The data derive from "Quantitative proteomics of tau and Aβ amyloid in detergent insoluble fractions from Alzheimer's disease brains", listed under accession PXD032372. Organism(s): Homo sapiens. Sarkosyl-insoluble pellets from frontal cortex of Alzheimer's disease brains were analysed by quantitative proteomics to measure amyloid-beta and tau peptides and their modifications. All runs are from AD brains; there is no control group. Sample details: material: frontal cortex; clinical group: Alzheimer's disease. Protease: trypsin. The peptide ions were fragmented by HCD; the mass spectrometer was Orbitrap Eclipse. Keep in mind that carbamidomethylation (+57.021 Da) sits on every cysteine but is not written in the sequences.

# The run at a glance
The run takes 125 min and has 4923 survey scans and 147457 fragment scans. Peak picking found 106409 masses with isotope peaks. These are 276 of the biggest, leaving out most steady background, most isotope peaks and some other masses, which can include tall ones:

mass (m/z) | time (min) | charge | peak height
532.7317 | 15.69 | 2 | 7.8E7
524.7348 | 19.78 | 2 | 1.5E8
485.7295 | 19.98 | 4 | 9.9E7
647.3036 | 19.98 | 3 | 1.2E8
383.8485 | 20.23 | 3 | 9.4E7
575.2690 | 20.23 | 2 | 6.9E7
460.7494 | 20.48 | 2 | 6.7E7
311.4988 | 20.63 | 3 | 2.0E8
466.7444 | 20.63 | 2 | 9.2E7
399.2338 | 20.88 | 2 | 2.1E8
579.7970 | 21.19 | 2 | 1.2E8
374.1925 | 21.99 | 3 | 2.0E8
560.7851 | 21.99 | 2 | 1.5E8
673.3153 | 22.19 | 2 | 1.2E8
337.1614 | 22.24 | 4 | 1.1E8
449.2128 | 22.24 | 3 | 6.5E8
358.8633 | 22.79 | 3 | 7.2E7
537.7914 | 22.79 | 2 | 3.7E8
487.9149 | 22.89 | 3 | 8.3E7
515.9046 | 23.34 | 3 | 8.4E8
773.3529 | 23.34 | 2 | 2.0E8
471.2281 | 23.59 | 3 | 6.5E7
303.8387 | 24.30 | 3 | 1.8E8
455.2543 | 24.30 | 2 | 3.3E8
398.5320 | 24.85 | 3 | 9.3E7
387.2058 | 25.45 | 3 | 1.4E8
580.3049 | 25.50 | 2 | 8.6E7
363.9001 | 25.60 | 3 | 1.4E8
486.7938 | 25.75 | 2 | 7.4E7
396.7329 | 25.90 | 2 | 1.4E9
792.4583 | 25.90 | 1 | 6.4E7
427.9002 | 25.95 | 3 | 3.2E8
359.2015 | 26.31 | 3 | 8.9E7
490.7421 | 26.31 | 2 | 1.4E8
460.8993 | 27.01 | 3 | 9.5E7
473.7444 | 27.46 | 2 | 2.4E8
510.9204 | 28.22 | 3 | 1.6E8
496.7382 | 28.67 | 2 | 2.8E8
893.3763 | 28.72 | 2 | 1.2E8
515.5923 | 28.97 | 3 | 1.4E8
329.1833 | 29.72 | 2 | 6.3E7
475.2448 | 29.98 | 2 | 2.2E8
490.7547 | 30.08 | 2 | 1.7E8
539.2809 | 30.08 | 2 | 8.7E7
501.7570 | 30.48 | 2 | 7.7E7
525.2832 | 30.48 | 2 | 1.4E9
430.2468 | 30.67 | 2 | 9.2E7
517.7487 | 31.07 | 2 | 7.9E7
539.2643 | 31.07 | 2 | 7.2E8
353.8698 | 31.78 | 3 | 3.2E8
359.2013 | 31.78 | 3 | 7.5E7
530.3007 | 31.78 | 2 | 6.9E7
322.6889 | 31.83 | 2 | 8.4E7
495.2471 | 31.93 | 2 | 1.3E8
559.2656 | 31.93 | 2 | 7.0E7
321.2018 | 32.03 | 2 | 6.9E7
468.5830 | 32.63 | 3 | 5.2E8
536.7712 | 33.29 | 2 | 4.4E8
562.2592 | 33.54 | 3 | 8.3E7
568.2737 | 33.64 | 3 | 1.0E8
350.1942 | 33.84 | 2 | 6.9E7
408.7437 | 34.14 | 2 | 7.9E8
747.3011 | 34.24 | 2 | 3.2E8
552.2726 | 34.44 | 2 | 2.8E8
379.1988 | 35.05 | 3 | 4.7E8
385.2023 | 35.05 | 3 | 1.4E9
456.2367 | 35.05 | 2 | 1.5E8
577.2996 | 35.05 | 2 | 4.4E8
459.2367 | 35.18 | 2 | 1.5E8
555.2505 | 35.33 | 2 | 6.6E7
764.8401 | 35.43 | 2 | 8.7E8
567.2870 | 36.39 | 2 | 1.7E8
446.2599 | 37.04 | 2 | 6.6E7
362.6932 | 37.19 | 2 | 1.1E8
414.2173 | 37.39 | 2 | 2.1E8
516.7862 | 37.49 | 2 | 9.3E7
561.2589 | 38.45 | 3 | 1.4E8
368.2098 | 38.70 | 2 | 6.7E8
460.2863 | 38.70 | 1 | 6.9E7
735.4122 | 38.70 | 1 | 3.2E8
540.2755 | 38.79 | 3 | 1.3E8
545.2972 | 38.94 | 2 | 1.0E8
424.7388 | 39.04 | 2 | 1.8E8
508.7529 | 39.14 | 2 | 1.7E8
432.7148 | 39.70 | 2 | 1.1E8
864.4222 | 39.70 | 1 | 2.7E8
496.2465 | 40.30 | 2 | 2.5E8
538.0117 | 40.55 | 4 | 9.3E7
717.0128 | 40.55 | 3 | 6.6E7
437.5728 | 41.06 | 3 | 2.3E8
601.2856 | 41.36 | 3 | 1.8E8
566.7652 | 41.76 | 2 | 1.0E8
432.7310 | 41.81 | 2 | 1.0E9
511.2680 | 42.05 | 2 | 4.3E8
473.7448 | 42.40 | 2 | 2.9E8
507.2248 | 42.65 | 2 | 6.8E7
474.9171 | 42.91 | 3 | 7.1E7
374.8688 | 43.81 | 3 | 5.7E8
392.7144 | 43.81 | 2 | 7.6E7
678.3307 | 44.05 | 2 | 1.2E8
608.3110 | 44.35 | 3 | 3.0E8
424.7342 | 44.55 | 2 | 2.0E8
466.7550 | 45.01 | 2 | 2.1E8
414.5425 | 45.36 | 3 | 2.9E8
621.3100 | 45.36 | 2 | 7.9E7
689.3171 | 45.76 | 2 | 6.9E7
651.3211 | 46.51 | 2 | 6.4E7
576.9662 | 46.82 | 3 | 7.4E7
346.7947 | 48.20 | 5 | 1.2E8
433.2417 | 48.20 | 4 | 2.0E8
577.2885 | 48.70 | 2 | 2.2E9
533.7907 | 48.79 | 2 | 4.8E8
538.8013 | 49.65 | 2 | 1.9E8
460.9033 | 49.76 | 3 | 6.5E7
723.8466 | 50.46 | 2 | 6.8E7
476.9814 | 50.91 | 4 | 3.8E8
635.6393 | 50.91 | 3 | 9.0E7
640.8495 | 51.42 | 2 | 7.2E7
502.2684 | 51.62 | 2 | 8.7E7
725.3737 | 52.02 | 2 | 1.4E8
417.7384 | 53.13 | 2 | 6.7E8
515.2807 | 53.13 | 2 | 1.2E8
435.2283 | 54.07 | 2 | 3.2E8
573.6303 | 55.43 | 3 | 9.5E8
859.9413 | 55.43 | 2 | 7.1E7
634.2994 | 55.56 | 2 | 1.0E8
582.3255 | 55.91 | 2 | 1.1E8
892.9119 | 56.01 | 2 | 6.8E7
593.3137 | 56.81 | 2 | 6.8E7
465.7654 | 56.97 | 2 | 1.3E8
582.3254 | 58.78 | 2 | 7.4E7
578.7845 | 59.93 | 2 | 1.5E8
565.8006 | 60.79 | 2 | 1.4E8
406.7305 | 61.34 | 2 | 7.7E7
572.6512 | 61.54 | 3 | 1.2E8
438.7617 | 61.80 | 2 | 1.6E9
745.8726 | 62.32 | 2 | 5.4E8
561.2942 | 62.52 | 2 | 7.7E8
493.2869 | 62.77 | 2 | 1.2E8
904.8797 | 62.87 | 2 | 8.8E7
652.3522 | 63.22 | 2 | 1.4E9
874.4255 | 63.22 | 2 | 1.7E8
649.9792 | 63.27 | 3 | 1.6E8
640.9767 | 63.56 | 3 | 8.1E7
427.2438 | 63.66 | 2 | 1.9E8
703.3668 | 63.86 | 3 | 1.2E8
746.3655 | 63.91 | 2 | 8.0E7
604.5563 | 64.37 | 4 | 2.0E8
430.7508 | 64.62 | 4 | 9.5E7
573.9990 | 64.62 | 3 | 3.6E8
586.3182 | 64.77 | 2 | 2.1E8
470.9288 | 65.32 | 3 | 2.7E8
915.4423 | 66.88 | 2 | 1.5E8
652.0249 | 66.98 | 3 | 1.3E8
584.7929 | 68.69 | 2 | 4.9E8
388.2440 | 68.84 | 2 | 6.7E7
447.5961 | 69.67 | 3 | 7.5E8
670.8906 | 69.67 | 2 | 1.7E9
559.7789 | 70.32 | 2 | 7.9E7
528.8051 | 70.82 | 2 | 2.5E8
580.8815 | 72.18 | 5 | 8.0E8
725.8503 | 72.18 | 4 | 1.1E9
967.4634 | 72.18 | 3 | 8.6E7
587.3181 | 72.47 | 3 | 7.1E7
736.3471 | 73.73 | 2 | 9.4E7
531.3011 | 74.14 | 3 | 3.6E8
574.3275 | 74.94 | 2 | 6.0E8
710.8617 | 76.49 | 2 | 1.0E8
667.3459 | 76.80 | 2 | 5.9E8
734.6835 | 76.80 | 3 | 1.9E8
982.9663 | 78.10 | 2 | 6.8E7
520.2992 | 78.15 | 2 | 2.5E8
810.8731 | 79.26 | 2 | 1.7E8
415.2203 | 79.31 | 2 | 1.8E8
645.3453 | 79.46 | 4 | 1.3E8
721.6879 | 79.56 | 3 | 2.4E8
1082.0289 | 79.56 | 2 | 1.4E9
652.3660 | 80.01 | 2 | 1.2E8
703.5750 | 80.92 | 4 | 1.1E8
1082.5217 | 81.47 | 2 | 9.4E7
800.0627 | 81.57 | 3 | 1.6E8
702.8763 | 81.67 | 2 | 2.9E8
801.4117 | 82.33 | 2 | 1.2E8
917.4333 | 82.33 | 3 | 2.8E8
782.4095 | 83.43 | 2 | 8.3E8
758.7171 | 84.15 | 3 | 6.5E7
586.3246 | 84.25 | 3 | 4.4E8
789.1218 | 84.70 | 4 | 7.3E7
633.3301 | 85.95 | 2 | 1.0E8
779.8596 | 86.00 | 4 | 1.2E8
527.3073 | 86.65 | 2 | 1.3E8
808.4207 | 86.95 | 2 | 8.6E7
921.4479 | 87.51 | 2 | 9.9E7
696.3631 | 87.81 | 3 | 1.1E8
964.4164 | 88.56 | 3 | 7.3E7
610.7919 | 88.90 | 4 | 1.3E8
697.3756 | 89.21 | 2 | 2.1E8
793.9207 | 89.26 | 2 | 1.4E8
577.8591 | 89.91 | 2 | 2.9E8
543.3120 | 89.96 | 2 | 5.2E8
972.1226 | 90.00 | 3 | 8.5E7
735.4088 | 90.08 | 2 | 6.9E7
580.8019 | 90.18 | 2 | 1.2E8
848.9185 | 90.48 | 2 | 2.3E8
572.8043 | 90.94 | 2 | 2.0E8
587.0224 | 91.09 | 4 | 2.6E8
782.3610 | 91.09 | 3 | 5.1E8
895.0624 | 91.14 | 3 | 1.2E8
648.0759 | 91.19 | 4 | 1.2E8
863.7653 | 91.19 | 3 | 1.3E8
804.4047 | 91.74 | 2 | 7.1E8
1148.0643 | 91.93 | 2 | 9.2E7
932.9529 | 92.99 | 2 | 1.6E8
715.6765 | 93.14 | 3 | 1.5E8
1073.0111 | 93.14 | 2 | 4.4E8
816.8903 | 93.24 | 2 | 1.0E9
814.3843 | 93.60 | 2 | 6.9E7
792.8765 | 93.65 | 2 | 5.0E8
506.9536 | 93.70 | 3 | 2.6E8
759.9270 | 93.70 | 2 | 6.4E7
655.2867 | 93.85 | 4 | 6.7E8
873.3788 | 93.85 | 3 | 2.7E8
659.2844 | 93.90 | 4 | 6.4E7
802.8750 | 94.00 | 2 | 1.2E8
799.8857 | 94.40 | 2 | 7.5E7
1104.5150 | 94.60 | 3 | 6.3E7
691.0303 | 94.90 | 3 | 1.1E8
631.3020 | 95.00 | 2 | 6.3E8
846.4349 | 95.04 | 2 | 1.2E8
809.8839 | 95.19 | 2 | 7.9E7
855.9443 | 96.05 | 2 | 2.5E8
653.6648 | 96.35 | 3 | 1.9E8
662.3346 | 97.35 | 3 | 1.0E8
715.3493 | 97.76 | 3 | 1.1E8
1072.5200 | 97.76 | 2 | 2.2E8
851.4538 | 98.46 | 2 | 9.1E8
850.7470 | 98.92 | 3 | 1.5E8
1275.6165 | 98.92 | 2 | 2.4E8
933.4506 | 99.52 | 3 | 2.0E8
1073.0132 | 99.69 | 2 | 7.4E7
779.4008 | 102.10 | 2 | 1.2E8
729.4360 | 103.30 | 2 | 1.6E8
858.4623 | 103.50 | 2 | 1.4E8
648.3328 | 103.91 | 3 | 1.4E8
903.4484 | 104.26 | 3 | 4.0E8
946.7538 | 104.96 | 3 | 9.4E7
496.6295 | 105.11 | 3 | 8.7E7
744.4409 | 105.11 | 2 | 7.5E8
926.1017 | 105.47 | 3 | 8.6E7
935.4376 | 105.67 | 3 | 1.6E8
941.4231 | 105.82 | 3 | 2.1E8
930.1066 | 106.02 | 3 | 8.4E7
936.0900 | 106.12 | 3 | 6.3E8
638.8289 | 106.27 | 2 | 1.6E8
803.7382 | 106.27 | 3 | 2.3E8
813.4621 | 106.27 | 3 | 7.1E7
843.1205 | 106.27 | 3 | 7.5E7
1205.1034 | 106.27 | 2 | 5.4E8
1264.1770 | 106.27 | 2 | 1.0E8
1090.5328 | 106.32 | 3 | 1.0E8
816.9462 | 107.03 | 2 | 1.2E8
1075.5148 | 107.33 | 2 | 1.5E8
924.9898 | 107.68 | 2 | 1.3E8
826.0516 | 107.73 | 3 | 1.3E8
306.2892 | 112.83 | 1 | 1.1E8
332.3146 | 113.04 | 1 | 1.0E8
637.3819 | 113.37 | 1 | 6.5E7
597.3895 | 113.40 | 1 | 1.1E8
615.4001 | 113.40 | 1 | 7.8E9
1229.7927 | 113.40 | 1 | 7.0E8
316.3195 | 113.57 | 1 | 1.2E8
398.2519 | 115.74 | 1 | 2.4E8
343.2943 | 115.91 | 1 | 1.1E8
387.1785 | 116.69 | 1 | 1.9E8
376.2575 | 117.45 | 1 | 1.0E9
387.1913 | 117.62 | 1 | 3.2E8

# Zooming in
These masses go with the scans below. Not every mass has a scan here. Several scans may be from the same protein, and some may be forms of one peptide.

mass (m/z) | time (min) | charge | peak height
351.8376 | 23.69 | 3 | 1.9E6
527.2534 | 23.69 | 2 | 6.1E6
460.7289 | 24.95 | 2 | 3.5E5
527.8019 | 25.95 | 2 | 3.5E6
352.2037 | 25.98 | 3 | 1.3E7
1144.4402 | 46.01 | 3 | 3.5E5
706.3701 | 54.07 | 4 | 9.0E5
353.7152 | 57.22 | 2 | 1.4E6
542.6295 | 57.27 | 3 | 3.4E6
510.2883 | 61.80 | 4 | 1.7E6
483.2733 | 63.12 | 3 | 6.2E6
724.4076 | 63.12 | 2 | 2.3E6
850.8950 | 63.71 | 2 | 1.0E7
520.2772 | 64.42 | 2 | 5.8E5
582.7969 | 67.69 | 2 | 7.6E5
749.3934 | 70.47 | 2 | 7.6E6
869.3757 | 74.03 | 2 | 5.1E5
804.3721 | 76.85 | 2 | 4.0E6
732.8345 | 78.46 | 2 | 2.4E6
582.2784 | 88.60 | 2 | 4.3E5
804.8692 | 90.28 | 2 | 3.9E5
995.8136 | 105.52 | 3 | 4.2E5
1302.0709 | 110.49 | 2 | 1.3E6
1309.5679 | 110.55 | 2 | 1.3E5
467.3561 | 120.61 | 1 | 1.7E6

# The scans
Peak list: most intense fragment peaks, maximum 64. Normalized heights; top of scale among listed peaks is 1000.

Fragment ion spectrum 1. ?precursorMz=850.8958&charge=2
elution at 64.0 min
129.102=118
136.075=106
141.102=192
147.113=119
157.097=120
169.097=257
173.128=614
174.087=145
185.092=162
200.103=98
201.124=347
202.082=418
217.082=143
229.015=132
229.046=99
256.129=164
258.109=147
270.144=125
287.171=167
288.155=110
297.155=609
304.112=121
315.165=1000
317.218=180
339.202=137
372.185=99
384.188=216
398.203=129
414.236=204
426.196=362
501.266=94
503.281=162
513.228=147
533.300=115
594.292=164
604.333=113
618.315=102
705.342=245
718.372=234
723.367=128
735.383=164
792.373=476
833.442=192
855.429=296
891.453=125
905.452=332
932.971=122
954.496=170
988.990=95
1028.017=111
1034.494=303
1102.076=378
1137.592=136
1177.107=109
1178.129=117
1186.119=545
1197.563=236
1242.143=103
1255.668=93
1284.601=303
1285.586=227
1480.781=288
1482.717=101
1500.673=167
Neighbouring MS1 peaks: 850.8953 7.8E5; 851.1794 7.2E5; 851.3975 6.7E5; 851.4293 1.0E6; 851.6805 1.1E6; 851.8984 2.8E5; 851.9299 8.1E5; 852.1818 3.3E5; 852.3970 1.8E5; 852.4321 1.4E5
Proposed peptides:
1. SLSESYELSSDLQDK (confidence 99%)
From: IQ motif and SEC7 domain-containing protein 1 (IQSEC1, Q6DN90)
Peaks accounted for: 173.13 a2, 792.37 y7, 201.12 b2, 905.45 y8, 1034.49 y9, 1284.60 y11, 705.34 y6, 1197.56 y10, 1500.67 y13, 503.28 y4, 270.14 b3-H2O, 304.11 SES internal, 147.11 y1, 129.10 y1-H2O, 288.16 b3, 136.08 immonium Y, 618.32 y5, 372.19 y3-H2O

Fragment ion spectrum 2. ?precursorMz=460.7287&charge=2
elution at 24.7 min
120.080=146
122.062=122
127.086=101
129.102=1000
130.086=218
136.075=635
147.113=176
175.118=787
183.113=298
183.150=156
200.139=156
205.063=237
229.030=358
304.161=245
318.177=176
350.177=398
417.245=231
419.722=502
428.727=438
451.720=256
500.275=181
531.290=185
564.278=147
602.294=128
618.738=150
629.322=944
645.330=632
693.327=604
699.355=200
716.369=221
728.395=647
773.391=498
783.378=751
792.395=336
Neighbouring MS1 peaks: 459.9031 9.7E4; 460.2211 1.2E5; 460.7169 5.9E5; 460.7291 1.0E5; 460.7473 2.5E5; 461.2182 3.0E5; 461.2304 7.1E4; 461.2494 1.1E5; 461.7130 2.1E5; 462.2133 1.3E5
Proposed peptides:
1. QVEM[Oxidation]LER (confidence 99%)
From: IQ motif and SEC7 domain-containing protein 1 (IQSEC1, Q6DN90)
Peaks accounted for: 629.32 y5-CH4SO, 175.12 y1, 728.40 y6-CH4SO, 693.33 y5, 428.73 precursor-CH4SO 2+, 792.40 y6, 451.72 precursor-H2O 2+, 304.16 y2, 417.25 y3, 200.14 a2, 564.28 y4

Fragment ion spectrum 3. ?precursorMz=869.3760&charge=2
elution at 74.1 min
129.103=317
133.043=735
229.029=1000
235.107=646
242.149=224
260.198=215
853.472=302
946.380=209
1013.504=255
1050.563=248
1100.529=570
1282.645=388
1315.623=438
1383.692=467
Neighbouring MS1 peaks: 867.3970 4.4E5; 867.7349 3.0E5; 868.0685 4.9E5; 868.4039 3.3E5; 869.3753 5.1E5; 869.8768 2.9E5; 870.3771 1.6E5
Proposed peptides:
1. DFCSQSCLSTYELK (confidence 90%)
From: Zinc finger MYM-type protein 4 (ZMYM4, Q5VZL5)
Peaks accounted for: 133.04 immonium C(cam), 235.11 a2, 1100.53 y9, 1315.62 y11, 129.10 y1-H2O, 853.47 y7, 1013.50 y8, 260.20 y2

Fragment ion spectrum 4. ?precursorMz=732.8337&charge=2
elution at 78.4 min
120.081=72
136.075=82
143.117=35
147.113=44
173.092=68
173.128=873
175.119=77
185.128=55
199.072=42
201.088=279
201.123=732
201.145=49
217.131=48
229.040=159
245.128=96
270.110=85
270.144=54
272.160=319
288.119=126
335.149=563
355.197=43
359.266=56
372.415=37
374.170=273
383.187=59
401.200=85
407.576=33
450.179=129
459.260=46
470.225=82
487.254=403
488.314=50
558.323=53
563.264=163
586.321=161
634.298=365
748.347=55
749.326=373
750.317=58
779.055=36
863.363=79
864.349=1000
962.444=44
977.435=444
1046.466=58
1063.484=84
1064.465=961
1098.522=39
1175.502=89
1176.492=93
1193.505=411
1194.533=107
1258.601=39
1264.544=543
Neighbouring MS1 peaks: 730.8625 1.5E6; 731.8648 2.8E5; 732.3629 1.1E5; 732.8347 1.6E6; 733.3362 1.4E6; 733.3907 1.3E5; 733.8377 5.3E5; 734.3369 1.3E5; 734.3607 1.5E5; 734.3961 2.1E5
Proposed peptides:
1. SLAESIDDALN[Deamidated]CR (confidence 99%)
From: IQ motif and SEC7 domain-containing protein 1 (IQSEC1, Q6DN90)
Peaks accounted for: 864.35 y7, 1064.47 y9, 173.13 a2, 201.12 b2, 335.15 y2, 1264.54 y11, 977.44 y8, 1193.51 y10, 749.33 y6, 634.30 y5, 272.16 b3, 201.09 AE internal, 563.26 y4, 450.18 y3, 288.12 AES internal, 1176.49 y10-NH3, 1175.50 y10-H2O, 401.20 b4, 270.11 AES-H2O internal, 470.23 b5-H2O, 175.12 y1, 173.09 AE-CO internal, 185.13 LA internal

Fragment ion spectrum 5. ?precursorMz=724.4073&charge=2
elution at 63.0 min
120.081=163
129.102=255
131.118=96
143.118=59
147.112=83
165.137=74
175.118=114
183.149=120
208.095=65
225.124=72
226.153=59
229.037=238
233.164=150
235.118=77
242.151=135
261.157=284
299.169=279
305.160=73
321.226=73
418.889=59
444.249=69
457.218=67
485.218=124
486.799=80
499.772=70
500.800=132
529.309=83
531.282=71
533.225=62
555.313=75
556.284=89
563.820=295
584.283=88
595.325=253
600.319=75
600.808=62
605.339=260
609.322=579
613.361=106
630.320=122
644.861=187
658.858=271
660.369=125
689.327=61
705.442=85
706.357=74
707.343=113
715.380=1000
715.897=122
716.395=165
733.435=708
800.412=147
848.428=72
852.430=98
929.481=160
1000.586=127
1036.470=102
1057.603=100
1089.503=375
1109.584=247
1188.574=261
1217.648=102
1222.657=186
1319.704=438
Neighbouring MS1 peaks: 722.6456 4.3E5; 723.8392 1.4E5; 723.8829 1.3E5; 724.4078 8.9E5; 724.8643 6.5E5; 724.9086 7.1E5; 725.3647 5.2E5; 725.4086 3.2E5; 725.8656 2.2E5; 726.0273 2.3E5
Proposed peptides:
1. KPIGSLHPGLGCVL (confidence 99%)
From: IQ motif and SEC7 domain-containing protein 1 (IQSEC1, Q6DN90)
Peaks accounted for: 715.38 y7, 733.44 b7, 609.32 b12 2+, 1319.70 y13, 658.86 b13 2+, 605.34 PIGSLH internal, 1109.58 y11, 1222.66 y12, 716.40 b7-NH3, 500.80 b10 2+, 1000.59 b10, 660.37 y13 2+, 485.22 PGLGC internal, 715.90 precursor-NH3 2+, 1217.65 b12, 1057.60 b11, 852.43 y8, 584.28 PGLGCV internal, 705.44 a7, 529.31 b11 2+, 235.12 HP internal, 600.32 b12-H2O 2+, 321.23 b3-H2O, 600.81 b12-NH3 2+, 226.15 b2

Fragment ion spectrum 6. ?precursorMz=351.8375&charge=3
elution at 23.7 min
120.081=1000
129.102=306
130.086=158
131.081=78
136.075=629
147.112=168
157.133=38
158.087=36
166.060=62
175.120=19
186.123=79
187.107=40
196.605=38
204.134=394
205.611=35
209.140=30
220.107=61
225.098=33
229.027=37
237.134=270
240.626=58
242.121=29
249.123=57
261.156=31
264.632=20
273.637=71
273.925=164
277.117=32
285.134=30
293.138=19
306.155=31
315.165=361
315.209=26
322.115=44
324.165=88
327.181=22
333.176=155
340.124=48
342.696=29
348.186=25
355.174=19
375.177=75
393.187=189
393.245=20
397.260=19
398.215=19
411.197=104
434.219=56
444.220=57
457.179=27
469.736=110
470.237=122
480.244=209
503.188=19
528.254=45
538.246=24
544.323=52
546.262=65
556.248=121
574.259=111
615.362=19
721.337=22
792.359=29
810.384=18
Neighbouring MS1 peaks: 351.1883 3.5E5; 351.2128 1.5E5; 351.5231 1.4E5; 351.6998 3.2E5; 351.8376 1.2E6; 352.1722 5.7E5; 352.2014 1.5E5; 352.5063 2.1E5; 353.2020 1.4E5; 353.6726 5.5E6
Proposed peptides:
1. VHSSYFEGK (confidence 99%)
From: IQ motif and SEC7 domain-containing protein 1 (IQSEC1, Q6DN90)
Peaks accounted for: 120.08 immonium F, 136.08 immonium Y, 204.13 y2, 315.17 y3-H2O, 129.10 y1-H2O, 237.13 b2, 480.24 y4, 393.19 b4-H2O, 147.11 y1, 130.09 y1-NH3, 333.18 y3, 556.25 b5-H2O, 574.26 b5, 411.20 b4, 324.17 b3, 186.12 y2-H2O, 546.26 a5, 240.63 y4 2+, 249.12 FE-CO internal, 187.11 y2-NH3, 158.09 y3-H2O 2+, 225.10 HS internal, 277.12 FE internal, 306.16 b3-H2O, 209.14 a2

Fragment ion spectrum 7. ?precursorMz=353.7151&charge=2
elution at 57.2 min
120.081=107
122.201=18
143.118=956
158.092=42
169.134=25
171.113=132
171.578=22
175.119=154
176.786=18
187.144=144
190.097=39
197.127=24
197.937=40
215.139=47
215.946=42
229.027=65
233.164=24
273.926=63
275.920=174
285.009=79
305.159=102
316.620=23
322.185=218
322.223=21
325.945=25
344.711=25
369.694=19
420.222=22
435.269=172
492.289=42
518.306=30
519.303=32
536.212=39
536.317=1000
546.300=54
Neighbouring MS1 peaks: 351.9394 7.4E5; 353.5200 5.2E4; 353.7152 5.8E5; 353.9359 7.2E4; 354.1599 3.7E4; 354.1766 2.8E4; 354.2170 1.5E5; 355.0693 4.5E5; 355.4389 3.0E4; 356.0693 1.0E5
Proposed peptides: not identified

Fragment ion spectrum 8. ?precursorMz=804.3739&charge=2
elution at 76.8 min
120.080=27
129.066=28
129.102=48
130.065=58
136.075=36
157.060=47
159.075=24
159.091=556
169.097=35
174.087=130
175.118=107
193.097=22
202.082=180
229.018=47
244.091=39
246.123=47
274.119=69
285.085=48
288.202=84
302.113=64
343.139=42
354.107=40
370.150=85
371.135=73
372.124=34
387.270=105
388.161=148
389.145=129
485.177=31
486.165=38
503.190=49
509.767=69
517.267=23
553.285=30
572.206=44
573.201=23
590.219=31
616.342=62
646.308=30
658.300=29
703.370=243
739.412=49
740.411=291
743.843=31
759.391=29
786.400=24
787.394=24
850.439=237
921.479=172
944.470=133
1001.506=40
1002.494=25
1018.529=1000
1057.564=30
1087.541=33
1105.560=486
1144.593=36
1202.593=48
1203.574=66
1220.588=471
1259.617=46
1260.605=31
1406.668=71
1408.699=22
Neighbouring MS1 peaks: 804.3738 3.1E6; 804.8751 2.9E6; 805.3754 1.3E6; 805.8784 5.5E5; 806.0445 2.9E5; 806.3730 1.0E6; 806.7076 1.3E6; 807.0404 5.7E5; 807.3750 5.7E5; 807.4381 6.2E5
Proposed peptides:
1. NSWDSPAFSNDVIR (confidence 99%)
From: IQ motif and SEC7 domain-containing protein 1 (IQSEC1, Q6DN90)
Peaks accounted for: 1018.53 y9, 159.09 immonium W, 1105.56 y10, 1220.59 y11, 703.37 y6, 850.44 y7, 202.08 b2, 921.48 y8, 388.16 b3, 174.09 a2, 389.15 SWD internal, 175.12 y1, 387.27 y3, 370.15 b3-H2O, 288.20 y2, 371.14 b3-NH3, 1406.67 y12, 274.12 SW internal, 509.77 y9 2+, 302.11 WD internal, 616.34 y5, 503.19 b4, 246.12 SW-CO internal, 572.21 b5-H2O, 1001.51 y9-NH3, 486.17 b4-NH3, 169.10 PA internal, 1087.54 y10-H2O, 590.22 b5, 485.18 b4-H2O, 553.29 y10 2+, 120.08 immonium F

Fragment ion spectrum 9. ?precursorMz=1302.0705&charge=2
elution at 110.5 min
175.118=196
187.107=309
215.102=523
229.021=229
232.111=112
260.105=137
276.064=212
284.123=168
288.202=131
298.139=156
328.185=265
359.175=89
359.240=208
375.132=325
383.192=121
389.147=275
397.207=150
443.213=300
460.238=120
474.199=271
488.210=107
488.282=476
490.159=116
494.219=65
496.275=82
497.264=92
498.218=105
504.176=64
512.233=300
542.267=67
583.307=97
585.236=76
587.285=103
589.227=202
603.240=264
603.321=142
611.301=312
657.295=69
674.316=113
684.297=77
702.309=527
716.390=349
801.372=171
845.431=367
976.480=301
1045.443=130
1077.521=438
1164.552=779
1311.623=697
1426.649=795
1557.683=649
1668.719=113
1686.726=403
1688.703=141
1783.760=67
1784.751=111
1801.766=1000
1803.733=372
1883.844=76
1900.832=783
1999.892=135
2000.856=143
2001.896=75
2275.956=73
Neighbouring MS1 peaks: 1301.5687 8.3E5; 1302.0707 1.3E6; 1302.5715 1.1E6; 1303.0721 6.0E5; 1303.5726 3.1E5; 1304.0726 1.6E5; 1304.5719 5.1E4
Proposed peptides:
1. DVLDCVVDEMDFSTMELDEALR with an M+1 precursor (confidence 99%)
From: IQ motif and SEC7 domain-containing protein 1 (IQSEC1, Q6DN90)
Peaks accounted for: 1801.77 y15, 1426.65 y12, 1900.83 y16, 1164.55 y10, 1311.62 y11, 1557.68 y13, 702.31 b6, 215.10 b2, 488.28 y4, 1077.52 y9, 1686.73 y14, 845.43 y7, 716.39 y6, 375.13 DCV internal, 187.11 a2, 976.48 y8, 443.21 b4, 389.15 LDC internal, 474.20 DCVV internal, 328.19 b3, 603.24 b5, 276.06 DC internal, 359.24 y3, 175.12 y1, 801.37 b7, 260.11 CV internal, 1999.89 y17, 288.20 y2, 1045.44 b9, 674.32 a6, 1668.72 y14-H2O, 232.11 CV-CO internal, 1784.75 y15-NH3, 359.18 CVV internal, 684.30 b6-H2O, 585.24 b5-H2O, 1783.76 y15-H2O

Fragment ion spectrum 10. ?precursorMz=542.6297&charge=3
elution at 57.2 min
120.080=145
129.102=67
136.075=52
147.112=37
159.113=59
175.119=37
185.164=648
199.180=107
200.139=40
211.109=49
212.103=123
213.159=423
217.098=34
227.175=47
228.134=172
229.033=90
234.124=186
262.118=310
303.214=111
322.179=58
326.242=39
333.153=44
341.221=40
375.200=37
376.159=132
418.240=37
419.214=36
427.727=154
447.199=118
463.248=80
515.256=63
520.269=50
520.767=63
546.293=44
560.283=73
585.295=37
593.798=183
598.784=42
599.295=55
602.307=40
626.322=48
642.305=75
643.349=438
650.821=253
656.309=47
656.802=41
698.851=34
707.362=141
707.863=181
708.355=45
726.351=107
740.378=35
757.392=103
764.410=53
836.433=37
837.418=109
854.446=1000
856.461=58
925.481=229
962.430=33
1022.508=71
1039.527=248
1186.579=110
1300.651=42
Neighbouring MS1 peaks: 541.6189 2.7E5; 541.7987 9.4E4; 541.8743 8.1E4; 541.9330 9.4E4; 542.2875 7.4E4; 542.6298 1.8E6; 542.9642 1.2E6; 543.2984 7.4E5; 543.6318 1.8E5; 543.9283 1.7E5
Proposed peptides:
1. VLINFNAPNPQDRK (confidence 99%)
From: IQ motif and SEC7 domain-containing protein 1 (IQSEC1, Q6DN90)
Peaks accounted for: 854.45 y7, 185.16 a2, 643.35 y5, 213.16 b2, 262.12 NF internal, 650.82 y11 2+, 1039.53 y9, 925.48 y8, 234.12 NF-CO internal, 593.80 y10 2+, 707.86 y12 2+ M+1, 228.13 IN internal, 427.73 y7 2+, 120.08 immonium F, 707.36 y12 2+, 376.16 NFN internal, 212.10 PN internal, 447.20 NFNA internal, 303.21 y2, 837.42 y7-NH3, 199.18 LI-CO internal, 757.39 y6, 463.25 y8 2+, 642.31 y11-NH3 2+, 1022.51 y9-NH3, 129.10 y1-H2O, 520.77 y9 2+ M+1, 322.18 y5 2+, 520.27 y9 2+, 626.32 y5-NH3, 227.18 LI internal, 546.29 y4, 333.15 FNA internal, 200.14 IN-CO internal, 326.24 b3, 418.24 y3, 836.43 y7-H2O, 375.20 INF internal, 147.11 y1, 419.21 y7-NH3 2+, 698.85 y12-NH3 2+

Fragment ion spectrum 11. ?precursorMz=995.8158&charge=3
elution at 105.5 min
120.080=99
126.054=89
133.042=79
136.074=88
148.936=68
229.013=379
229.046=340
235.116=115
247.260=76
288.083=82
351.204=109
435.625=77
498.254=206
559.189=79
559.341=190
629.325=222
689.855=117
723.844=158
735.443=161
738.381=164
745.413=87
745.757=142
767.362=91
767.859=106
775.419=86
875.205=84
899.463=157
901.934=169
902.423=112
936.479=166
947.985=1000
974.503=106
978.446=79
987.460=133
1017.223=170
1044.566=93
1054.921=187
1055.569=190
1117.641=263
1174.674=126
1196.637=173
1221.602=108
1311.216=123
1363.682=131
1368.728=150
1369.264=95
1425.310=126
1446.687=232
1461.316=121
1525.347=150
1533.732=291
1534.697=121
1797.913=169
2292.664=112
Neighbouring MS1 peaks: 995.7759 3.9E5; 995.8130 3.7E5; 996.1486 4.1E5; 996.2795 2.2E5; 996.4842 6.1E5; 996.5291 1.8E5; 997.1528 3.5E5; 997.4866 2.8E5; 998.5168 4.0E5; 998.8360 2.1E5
Proposed peptides:
1. [Gln->pyro-Glu]-QVSVTNDGSQLGALVSPECGDLSEPTTLK (confidence 60%)
From: IQ motif and SEC7 domain-containing protein 1 (IQSEC1, Q6DN90), if the peptide is right
Peaks accounted for: 1533.73 y14, 1446.69 y13, 498.25 b5, 559.34 y5, 723.84 y13 2+, 767.86 y14 2+ M+1, 767.36 y14 2+, 775.42 y7, 133.04 immonium C(cam)

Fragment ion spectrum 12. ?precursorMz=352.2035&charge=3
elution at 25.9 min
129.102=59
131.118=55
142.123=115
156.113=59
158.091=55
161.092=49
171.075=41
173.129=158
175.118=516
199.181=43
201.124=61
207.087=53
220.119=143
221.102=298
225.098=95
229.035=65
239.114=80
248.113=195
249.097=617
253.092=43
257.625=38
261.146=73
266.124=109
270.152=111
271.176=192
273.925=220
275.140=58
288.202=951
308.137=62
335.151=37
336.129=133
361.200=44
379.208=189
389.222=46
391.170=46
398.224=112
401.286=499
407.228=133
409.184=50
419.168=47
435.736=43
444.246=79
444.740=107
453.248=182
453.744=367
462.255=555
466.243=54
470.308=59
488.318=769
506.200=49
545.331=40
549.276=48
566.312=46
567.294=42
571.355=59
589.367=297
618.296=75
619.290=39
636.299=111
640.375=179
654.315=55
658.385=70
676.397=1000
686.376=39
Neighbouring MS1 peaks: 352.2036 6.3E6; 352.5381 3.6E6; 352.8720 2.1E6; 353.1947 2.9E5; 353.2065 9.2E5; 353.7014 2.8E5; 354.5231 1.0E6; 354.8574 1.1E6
Proposed peptides:
1. LQHSTSILR (confidence 99%)
From: IQ motif and SEC7 domain-containing protein 1 (IQSEC1, Q6DN90)
Peaks accounted for: 676.40 y6, 288.20 y2, 488.32 y4, 462.26 y8-H2O 2+, 175.12 y1, 401.29 y3, 589.37 y5, 271.18 y2-NH3, 379.21 b3, 173.13 SI-CO internal, 407.23 y7 2+, 398.22 y7-H2O 2+, 266.12 QH internal, 225.10 HS internal, 658.39 y6-H2O, 201.12 SI internal, 571.36 y5-H2O, 470.31 y4-H2O, 275.14 b5-H2O 2+, 654.32 b6, 158.09 y1-NH3, 466.24 b4, 207.09 HS-H2O internal, 549.28 b5-H2O, 361.20 b3-H2O

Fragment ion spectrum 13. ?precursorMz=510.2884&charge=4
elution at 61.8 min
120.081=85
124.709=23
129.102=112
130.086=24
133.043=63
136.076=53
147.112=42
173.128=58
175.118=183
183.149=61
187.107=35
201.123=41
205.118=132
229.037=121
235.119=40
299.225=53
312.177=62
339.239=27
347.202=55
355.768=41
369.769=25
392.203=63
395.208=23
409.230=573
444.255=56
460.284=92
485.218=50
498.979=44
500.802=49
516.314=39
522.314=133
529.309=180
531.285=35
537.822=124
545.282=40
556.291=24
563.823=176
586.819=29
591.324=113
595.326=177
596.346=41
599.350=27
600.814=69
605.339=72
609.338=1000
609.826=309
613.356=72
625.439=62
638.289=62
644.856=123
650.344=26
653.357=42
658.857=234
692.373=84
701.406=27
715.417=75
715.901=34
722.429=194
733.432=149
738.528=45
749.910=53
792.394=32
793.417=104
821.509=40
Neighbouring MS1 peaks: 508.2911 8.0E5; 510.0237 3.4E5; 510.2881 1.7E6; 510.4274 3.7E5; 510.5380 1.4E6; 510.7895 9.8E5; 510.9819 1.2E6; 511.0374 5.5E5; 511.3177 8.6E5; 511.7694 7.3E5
Against scan 5, this peptide measures about 590.32 Da heavier. Shared peaks include scan 5's b7, b10 2+, b11 2+ and b13 2+.
Proposed peptides:
1. KPIGSLHPGLGCVLSLPHR (confidence 99%)
From: IQ motif and SEC7 domain-containing protein 1 (IQSEC1, Q6DN90)
Peaks accounted for: 609.34 y5, 409.23 y3, 658.86 b13 2+, 722.43 y6, 175.12 y1, 529.31 b11 2+, 733.43 b7, 522.31 y4, 205.12 y3 2+, 605.34 PIGSLH internal, 600.81 b12-NH3 2+, 133.04 immonium C(cam), 392.20 y3-NH3, 312.18 y2, 173.13 SL-CO internal, 444.26 b9 2+, 749.91 b15-H2O 2+, 485.22 PGLGC internal, 500.80 b10 2+, 653.36 y12 2+, 201.12 SL internal, 235.12 HP internal, 339.24 b3, 650.34 b13-NH3 2+

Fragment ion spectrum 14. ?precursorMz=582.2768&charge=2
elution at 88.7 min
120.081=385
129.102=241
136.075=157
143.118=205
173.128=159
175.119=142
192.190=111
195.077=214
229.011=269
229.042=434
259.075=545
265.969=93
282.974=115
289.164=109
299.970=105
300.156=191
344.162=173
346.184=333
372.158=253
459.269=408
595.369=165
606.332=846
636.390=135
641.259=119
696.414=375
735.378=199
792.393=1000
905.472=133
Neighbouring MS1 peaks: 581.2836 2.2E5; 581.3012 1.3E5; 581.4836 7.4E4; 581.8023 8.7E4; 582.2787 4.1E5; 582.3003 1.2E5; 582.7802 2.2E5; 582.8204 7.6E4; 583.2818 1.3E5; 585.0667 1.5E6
Proposed peptides:
1. [Gln->pyro-Glu]-QM[Oxidation]IGEFLGNR (confidence 99%)
From: IQ motif and SEC7 domain-containing protein 1 (IQSEC1, Q6DN90) (or a close relative)
Peaks accounted for: 792.39 y7, 606.33 y5, 259.08 b2, 459.27 y4, 120.08 immonium F, 346.18 y3, 372.16 b3, 195.08 b2-CH4SO, 735.38 y6, 300.16 IGE internal, 344.16 a3, 175.12 y1, 905.47 y8, 289.16 y2

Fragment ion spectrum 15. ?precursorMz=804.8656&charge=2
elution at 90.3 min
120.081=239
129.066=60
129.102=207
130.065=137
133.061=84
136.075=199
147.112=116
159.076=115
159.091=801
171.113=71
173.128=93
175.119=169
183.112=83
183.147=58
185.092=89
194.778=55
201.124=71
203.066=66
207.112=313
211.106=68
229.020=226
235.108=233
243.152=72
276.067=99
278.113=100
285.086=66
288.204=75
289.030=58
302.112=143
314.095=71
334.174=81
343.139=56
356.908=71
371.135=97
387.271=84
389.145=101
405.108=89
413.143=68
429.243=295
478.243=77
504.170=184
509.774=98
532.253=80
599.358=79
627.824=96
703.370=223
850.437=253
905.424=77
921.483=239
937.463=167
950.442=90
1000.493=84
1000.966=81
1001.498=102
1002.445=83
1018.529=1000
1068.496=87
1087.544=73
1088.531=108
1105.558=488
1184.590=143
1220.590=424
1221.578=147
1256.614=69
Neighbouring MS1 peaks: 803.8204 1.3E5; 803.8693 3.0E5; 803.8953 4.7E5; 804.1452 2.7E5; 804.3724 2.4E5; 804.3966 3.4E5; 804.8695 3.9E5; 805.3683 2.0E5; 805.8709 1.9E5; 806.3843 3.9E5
Relative to scan 8, this peptide measures about 0.98 Da heavier. Shared peaks include that scan's y3, y6, y7, y8, y9, y9 2+, y10 and y11. Moved by the same mass: that scan's b2 to 203.07, b3 to 389.15, b4 to 504.17.
Proposed peptides:
1. N[Deamidated]SWDSPAFSNDVIR (confidence 95%)
From: IQ motif and SEC7 domain-containing protein 1 (IQSEC1, Q6DN90)
Peaks accounted for: 1018.53 y9, 159.09 immonium W, 1105.56 y10, 1220.59 y11, 207.11 FS-CO internal, 850.44 y7, 120.08 immonium F, 921.48 y8, 235.11 FS internal, 703.37 y6, 504.17 b4, 175.12 y1, 302.11 WD internal, 1088.53 y10-NH3, 1001.50 y9-NH3, 389.15 b3, 509.77 y9 2+, 371.14 b3-H2O, 185.09 SP internal, 387.27 y3, 288.20 y2, 1087.54 y10-H2O, 203.07 b2

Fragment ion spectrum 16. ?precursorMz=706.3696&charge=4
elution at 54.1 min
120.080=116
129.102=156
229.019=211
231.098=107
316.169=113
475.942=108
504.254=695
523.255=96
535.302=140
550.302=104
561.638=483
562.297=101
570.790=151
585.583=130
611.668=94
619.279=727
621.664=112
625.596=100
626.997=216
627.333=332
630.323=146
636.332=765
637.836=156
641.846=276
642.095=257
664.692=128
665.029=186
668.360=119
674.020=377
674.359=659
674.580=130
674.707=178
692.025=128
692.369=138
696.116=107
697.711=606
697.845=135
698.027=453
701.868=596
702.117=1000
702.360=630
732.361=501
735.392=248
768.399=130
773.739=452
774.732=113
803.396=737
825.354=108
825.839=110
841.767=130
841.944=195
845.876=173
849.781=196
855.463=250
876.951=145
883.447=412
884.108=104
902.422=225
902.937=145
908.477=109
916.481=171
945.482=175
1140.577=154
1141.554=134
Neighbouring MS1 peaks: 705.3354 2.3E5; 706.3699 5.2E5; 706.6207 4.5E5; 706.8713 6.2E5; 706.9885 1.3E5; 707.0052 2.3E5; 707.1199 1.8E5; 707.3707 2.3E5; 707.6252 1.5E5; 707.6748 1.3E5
Proposed peptides:
1. EEPELRPRPPRPLDSHLAIN[Deamidated]GSANR (confidence 90%)
From: IQ motif and SEC7 domain-containing protein 1 (IQSEC1, Q6DN90)
Peaks accounted for: 702.12 precursor-NH3 4+, 636.33 b16 3+, 803.40 y8, 619.28 y6, 504.25 y5, 674.36 b17 3+ M+1, 697.71 b18 3+, 701.87 precursor-H2O 4+, 732.36 y7, 561.64 b14 3+, 773.74 b20 3+, 883.45 b24 3+, 674.02 b17 3+, 641.85 y23 4+, 642.10 y23 4+ M+1, 855.46 y23 3+, 735.39 b19 3+, 841.94 b14 2+, 945.48 b16-NH3 2+, 916.48 y9, 1140.58 y11, 570.79 y11 2+, 876.95 b15-NH3 2+, 908.48 y17 2+, 231.10 a2

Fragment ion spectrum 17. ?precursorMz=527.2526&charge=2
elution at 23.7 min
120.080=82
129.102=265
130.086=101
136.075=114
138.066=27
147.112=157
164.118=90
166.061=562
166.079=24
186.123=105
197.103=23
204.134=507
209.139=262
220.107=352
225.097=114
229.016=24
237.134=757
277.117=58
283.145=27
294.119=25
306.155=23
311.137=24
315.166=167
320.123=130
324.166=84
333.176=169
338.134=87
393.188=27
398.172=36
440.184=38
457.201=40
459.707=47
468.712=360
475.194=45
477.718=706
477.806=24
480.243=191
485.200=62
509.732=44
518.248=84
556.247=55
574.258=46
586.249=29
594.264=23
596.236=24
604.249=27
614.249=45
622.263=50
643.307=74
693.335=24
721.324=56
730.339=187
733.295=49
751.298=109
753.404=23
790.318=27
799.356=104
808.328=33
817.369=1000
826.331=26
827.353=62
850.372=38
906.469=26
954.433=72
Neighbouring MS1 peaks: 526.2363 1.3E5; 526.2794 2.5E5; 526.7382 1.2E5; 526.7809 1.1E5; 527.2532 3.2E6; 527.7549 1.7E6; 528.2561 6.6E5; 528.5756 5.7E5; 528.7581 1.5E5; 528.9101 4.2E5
The same neutral mass as scan 6, in a different charge state and at about the same time. Shared peaks include that scan's b2, b3, b5, y1, y2, y3 and y4.
Proposed peptides:
1. VHSSYFEGK (confidence 99%)
From: IQ motif and SEC7 domain-containing protein 1 (IQSEC1, Q6DN90)
Peaks accounted for: 817.37 y7, 237.13 b2, 477.72 y8 2+, 204.13 y2, 468.71 y8-H2O 2+, 129.10 y1-H2O, 209.14 a2, 480.24 y4, 730.34 y6, 333.18 y3, 315.17 y3-H2O, 147.11 y1, 320.12 SSY-H2O internal, 225.10 HS internal, 136.08 immonium Y, 186.12 y2-H2O, 799.36 y7-H2O, 130.09 y1-NH3, 338.13 SSY internal, 324.17 b3, 518.25 precursor-H2O 2+, 120.08 immonium F, 643.31 y5, 954.43 y8, 485.20 SSYF internal, 277.12 FE internal, 721.32 b6, 556.25 b5-H2O, 574.26 b5, 475.19 HSSY internal, 850.37 b7, 398.17 SYF internal, 283.15 YF-CO internal, 393.19 b4-H2O, 311.14 YF internal, 693.34 a6, 197.10 HS-CO internal, 306.16 b3-H2O

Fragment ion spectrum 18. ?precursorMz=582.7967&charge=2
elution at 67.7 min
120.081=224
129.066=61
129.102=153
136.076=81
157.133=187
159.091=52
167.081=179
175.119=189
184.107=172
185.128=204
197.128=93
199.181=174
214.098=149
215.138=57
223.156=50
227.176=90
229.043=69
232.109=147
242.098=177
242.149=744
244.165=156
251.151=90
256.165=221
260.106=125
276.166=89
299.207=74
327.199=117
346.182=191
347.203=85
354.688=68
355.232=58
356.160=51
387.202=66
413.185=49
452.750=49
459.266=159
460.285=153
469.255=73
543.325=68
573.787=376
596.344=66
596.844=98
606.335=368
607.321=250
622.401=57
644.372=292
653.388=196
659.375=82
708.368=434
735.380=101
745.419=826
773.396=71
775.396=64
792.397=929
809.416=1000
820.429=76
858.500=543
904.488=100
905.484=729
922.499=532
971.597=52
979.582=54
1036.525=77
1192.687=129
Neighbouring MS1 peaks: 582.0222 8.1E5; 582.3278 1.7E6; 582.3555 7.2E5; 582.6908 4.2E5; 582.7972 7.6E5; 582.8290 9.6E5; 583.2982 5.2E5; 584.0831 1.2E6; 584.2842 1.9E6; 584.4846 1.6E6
Relative to scan 14, the neutral mass is about 1.04 Da heavier. Shared peaks include that scan's y1, y3, y4, y5, y6, y7 and y8. Moved by the same mass: scan 14's b2 to 260.11.
Proposed peptides:
1. QMIGEFLGNR (confidence 99%)
From: IQ motif and SEC7 domain-containing protein 1 (IQSEC1, Q6DN90) (or a close relative)
Peaks accounted for: 792.40 y7, 905.48 y8, 573.79 precursor-H2O 2+, 606.34 y5, 120.08 immonium F, 346.18 y3, 175.12 y1, 242.10 b2-H2O, 459.27 y4, 232.11 a2, 260.11 b2, 735.38 y6, 1036.53 y9, 356.16 b3-NH3, 413.19 b4-NH3
Likely interfering peptide: GAILTTM[Oxidation]LATR (2+), giving 129.07 b2, 242.15 b3, 276.17 y2, 347.20 y3, 355.23 b4, 460.29 y4, 607.32 y5, 708.37 y6, 809.42 y7, 922.50 y8

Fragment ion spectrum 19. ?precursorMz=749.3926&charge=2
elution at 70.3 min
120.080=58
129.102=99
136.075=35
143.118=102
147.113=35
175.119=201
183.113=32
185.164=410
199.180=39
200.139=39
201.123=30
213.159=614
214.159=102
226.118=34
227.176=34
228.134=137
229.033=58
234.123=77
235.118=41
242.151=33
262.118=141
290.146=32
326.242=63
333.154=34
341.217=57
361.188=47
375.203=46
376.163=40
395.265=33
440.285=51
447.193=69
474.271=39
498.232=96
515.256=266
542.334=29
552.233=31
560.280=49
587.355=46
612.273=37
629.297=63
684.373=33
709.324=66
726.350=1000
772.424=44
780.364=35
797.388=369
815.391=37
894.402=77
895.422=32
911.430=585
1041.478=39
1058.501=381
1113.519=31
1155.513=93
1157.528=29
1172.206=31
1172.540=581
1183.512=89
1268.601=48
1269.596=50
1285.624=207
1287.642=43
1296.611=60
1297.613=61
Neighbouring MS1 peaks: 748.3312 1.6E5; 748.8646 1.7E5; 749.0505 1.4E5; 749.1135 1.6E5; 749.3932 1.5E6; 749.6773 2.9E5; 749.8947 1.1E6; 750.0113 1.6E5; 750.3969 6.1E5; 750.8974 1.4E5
Against scan 10, this peptide measures about 128.10 Da lighter. The peaks in common include that scan's b2 and b3. Moved by the same mass: that scan's y2 to 175.12 (y1 here), y3 to 290.15 (y2 here), y5 to 515.26 (y4 here), y6 to 629.30 (y5 here), y7 to 726.35 (y6 here).
Proposed peptides:
1. VLINFNAPNPQDR (confidence 99%)
From: IQ motif and SEC7 domain-containing protein 1 (IQSEC1, Q6DN90)
Peaks accounted for: 726.35 y6, 213.16 b2, 911.43 y8, 1172.54 y10, 185.16 a2, 1058.50 y9, 797.39 y7, 515.26 y4, 1285.62 y11, 175.12 y1, 262.12 NF internal, 228.13 IN internal, 498.23 y4-NH3, 1155.51 y10-NH3, 894.40 y8-NH3, 234.12 NF-CO internal, 709.32 y6-NH3, 629.30 y5, 326.24 b3, 120.08 immonium F, 341.22 LIN internal, 440.29 b4, 1269.60 y11-NH3 M+1, 1268.60 y11-NH3, 375.20 INF internal, 587.36 b5, 376.16 NFN internal, 1041.48 y9-NH3, 200.14 IN-CO internal, 199.18 LI-CO internal, 612.27 y5-NH3, 780.36 y7-NH3, 227.18 LI internal, 333.15 FNA internal, 226.12 PQ internal, 684.37 b6-NH3, 290.15 y2

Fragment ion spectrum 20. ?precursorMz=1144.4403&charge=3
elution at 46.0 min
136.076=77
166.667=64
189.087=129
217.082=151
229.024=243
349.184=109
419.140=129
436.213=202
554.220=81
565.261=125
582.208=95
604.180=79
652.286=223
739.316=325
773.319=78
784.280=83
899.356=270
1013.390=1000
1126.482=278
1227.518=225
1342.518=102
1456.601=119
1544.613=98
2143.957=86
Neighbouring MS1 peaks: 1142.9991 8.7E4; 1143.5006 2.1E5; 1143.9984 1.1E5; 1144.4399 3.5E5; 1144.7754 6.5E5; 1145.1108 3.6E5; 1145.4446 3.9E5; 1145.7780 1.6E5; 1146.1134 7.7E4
Proposed peptides:
1. SESDYSDGDNDSINSTSNSNDTINCSSESSSR (confidence 90%)
From: IQ motif and SEC7 domain-containing protein 1 (IQSEC1, Q6DN90)
Peaks accounted for: 1013.39 y9, 739.32 y7, 1126.48 y10, 899.36 y8, 1227.52 y11, 652.29 y6, 436.21 y4, 217.08 b2, 189.09 a2, 419.14 b4, 565.26 y5, 1456.60 y13, 349.18 y3, 582.21 b5, 136.08 immonium Y

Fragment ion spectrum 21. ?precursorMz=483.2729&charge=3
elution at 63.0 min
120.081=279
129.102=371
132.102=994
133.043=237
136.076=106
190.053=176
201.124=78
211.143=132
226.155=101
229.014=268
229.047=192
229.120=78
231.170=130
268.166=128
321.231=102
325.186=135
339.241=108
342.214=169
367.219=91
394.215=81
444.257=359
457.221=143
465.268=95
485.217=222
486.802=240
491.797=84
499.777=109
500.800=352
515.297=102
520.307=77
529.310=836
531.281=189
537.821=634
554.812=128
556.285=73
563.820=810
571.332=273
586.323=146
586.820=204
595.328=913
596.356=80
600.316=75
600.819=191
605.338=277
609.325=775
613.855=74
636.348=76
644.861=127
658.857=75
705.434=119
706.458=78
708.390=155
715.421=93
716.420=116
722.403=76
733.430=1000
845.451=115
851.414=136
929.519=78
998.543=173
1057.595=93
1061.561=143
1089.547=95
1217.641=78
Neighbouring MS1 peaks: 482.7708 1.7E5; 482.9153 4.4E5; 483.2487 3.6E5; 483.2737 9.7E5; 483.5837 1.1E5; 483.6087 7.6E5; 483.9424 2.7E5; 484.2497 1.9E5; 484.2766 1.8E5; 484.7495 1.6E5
Same neutral mass as scan 5, at another charge and at about the same time. Shared peaks include that scan's b2, b7, b10 2+, b11 2+, b12, b12 2+ and b13 2+.
Proposed peptides:
1. KPIGSLHPGLGCVL (confidence 99%)
From: IQ motif and SEC7 domain-containing protein 1 (IQSEC1, Q6DN90)
Peaks accounted for: 733.43 b7, 132.10 y1, 529.31 b11 2+, 609.33 b12 2+, 444.26 b9 2+, 500.80 b10 2+, 605.34 PIGSLH internal, 133.04 immonium C(cam), 485.22 PGLGC internal, 600.82 b12-NH3 2+, 325.19 PGLG internal, 211.14 PI internal, 231.17 y2, 268.17 PIG internal, 705.43 a7, 339.24 b3, 321.23 b3-H2O, 226.16 b2, 715.42 b7-H2O, 367.22 b7 2+, 491.80 b10-H2O 2+, 201.12 SL internal, 1217.64 b12, 520.31 b11-H2O 2+, 658.86 b13 2+, 600.32 b12-H2O 2+

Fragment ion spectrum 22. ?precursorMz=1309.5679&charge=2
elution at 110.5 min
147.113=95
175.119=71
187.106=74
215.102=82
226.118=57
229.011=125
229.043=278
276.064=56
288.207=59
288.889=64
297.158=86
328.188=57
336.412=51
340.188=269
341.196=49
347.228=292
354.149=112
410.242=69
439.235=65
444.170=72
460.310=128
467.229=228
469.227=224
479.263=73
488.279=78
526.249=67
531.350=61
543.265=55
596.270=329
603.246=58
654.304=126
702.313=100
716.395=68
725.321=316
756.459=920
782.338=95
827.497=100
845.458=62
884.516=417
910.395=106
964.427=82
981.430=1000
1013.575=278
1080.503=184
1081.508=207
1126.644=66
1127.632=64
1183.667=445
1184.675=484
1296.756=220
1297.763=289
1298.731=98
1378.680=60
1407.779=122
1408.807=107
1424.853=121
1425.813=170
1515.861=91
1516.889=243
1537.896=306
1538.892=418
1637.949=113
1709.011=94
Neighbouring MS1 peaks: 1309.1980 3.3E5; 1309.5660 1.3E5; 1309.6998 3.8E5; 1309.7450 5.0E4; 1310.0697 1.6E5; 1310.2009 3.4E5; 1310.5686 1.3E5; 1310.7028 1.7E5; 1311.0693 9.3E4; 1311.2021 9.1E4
Proposed peptides:
1. DVLDCVVDEM[Oxidation]DFSTMELDEALR (confidence 55%)
2. DVLDCVVDEMDFSTM[Oxidation]ELDEALR (confidence 35%)
From: IQ motif and SEC7 domain-containing protein 1 (IQSEC1, Q6DN90)
Peaks accounted for under the best match: 702.31 b6, 215.10 b2, 488.28 y4, 187.11 a2, 175.12 y1, 716.40 y6, 288.21 y2, 603.25 b5, 328.19 b3

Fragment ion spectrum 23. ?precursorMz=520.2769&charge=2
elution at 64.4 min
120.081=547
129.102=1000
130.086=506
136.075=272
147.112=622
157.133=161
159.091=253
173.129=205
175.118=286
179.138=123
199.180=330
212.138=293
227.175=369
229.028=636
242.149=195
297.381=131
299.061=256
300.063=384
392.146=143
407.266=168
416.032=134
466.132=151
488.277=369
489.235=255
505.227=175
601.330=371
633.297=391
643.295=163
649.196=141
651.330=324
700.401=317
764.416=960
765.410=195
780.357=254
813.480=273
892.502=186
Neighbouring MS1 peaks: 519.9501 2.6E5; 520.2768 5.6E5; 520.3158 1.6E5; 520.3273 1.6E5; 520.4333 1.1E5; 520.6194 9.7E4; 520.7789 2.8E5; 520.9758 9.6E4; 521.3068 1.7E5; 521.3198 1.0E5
Proposed peptides:
1. M[Oxidation]KLEDFIK (confidence 99%)
From: IQ motif and SEC7 domain-containing protein 1 (IQSEC1, Q6DN90)
Peaks accounted for: 129.10 y1-H2O, 764.42 y6, 147.11 y1, 120.08 immonium F, 130.09 y1-NH3, 633.30 b5, 488.28 precursor-CH4SO 2+, 651.33 y5, 212.14 b2-CH4SO, 780.36 b6, 892.50 y7, 505.23 LEDF internal, 407.27 y3, 392.15 EDF internal

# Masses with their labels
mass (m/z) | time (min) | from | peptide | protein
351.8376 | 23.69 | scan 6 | VHSSYFEGK | IQSEC1
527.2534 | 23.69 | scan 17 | VHSSYFEGK | IQSEC1
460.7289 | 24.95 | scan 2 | QVEM[Oxidation]LER | IQSEC1
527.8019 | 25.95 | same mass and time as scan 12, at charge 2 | LQHSTSILR | IQSEC1
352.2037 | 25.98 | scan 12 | LQHSTSILR | IQSEC1
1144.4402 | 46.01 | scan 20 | SESDYSDGDNDSINSTSNSNDTINCSSESSSR | IQSEC1
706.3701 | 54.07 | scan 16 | EEPELRPRPPRPLDSHLAIN[Deamidated]GSANR | IQSEC1
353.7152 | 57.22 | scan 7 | unknown | -
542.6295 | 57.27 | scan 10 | VLINFNAPNPQDRK | IQSEC1
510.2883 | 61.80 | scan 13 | KPIGSLHPGLGCVLSLPHR | IQSEC1
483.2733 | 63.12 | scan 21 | KPIGSLHPGLGCVL | IQSEC1
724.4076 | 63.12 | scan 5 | KPIGSLHPGLGCVL | IQSEC1
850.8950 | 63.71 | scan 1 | SLSESYELSSDLQDK | IQSEC1
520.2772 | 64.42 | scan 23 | M[Oxidation]KLEDFIK | IQSEC1
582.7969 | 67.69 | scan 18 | QMIGEFLGNR | IQSEC1 (or a close relative)
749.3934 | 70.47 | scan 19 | VLINFNAPNPQDR | IQSEC1
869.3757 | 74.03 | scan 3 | DFCSQSCLSTYELK | ZMYM4
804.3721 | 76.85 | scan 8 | NSWDSPAFSNDVIR | IQSEC1
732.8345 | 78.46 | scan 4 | SLAESIDDALN[Deamidated]CR | IQSEC1
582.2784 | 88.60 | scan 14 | [Gln->pyro-Glu]-QM[Oxidation]IGEFLGNR | IQSEC1 (or a close relative)
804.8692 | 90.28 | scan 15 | N[Deamidated]SWDSPAFSNDVIR | IQSEC1
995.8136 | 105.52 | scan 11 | [Gln->pyro-Glu]-QVSVTNDGSQLGALVSPECGDLSEPTTLK (uncertain) | IQSEC1, if the peptide is right
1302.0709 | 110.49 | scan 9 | DVLDCVVDEMDFSTMELDEALR with an M+1 precursor | IQSEC1
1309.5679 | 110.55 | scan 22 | DVLDCVVDEM[Oxidation]DFSTMELDEALR (site uncertain) | IQSEC1
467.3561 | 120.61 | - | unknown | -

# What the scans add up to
- Scans 1, 2, 4, 5, 6, 8, 9, 10, 12, 13, 14, 15, 16, 17, 18, 19, 20, 21, 22 and 23: 15 peptides of IQ motif and SEC7 domain-containing protein 1 (IQSEC1, Q6DN90). These scans cover residues 84-92, 105-126, 187-195, 249-261, 433-457, 461-492, 511-524, 572-581, 588-609, 677-684, 733-751 and 838-851 of its 963 residues. 1 of the peptides could also come from a close relative. Scan 11 may belong here too.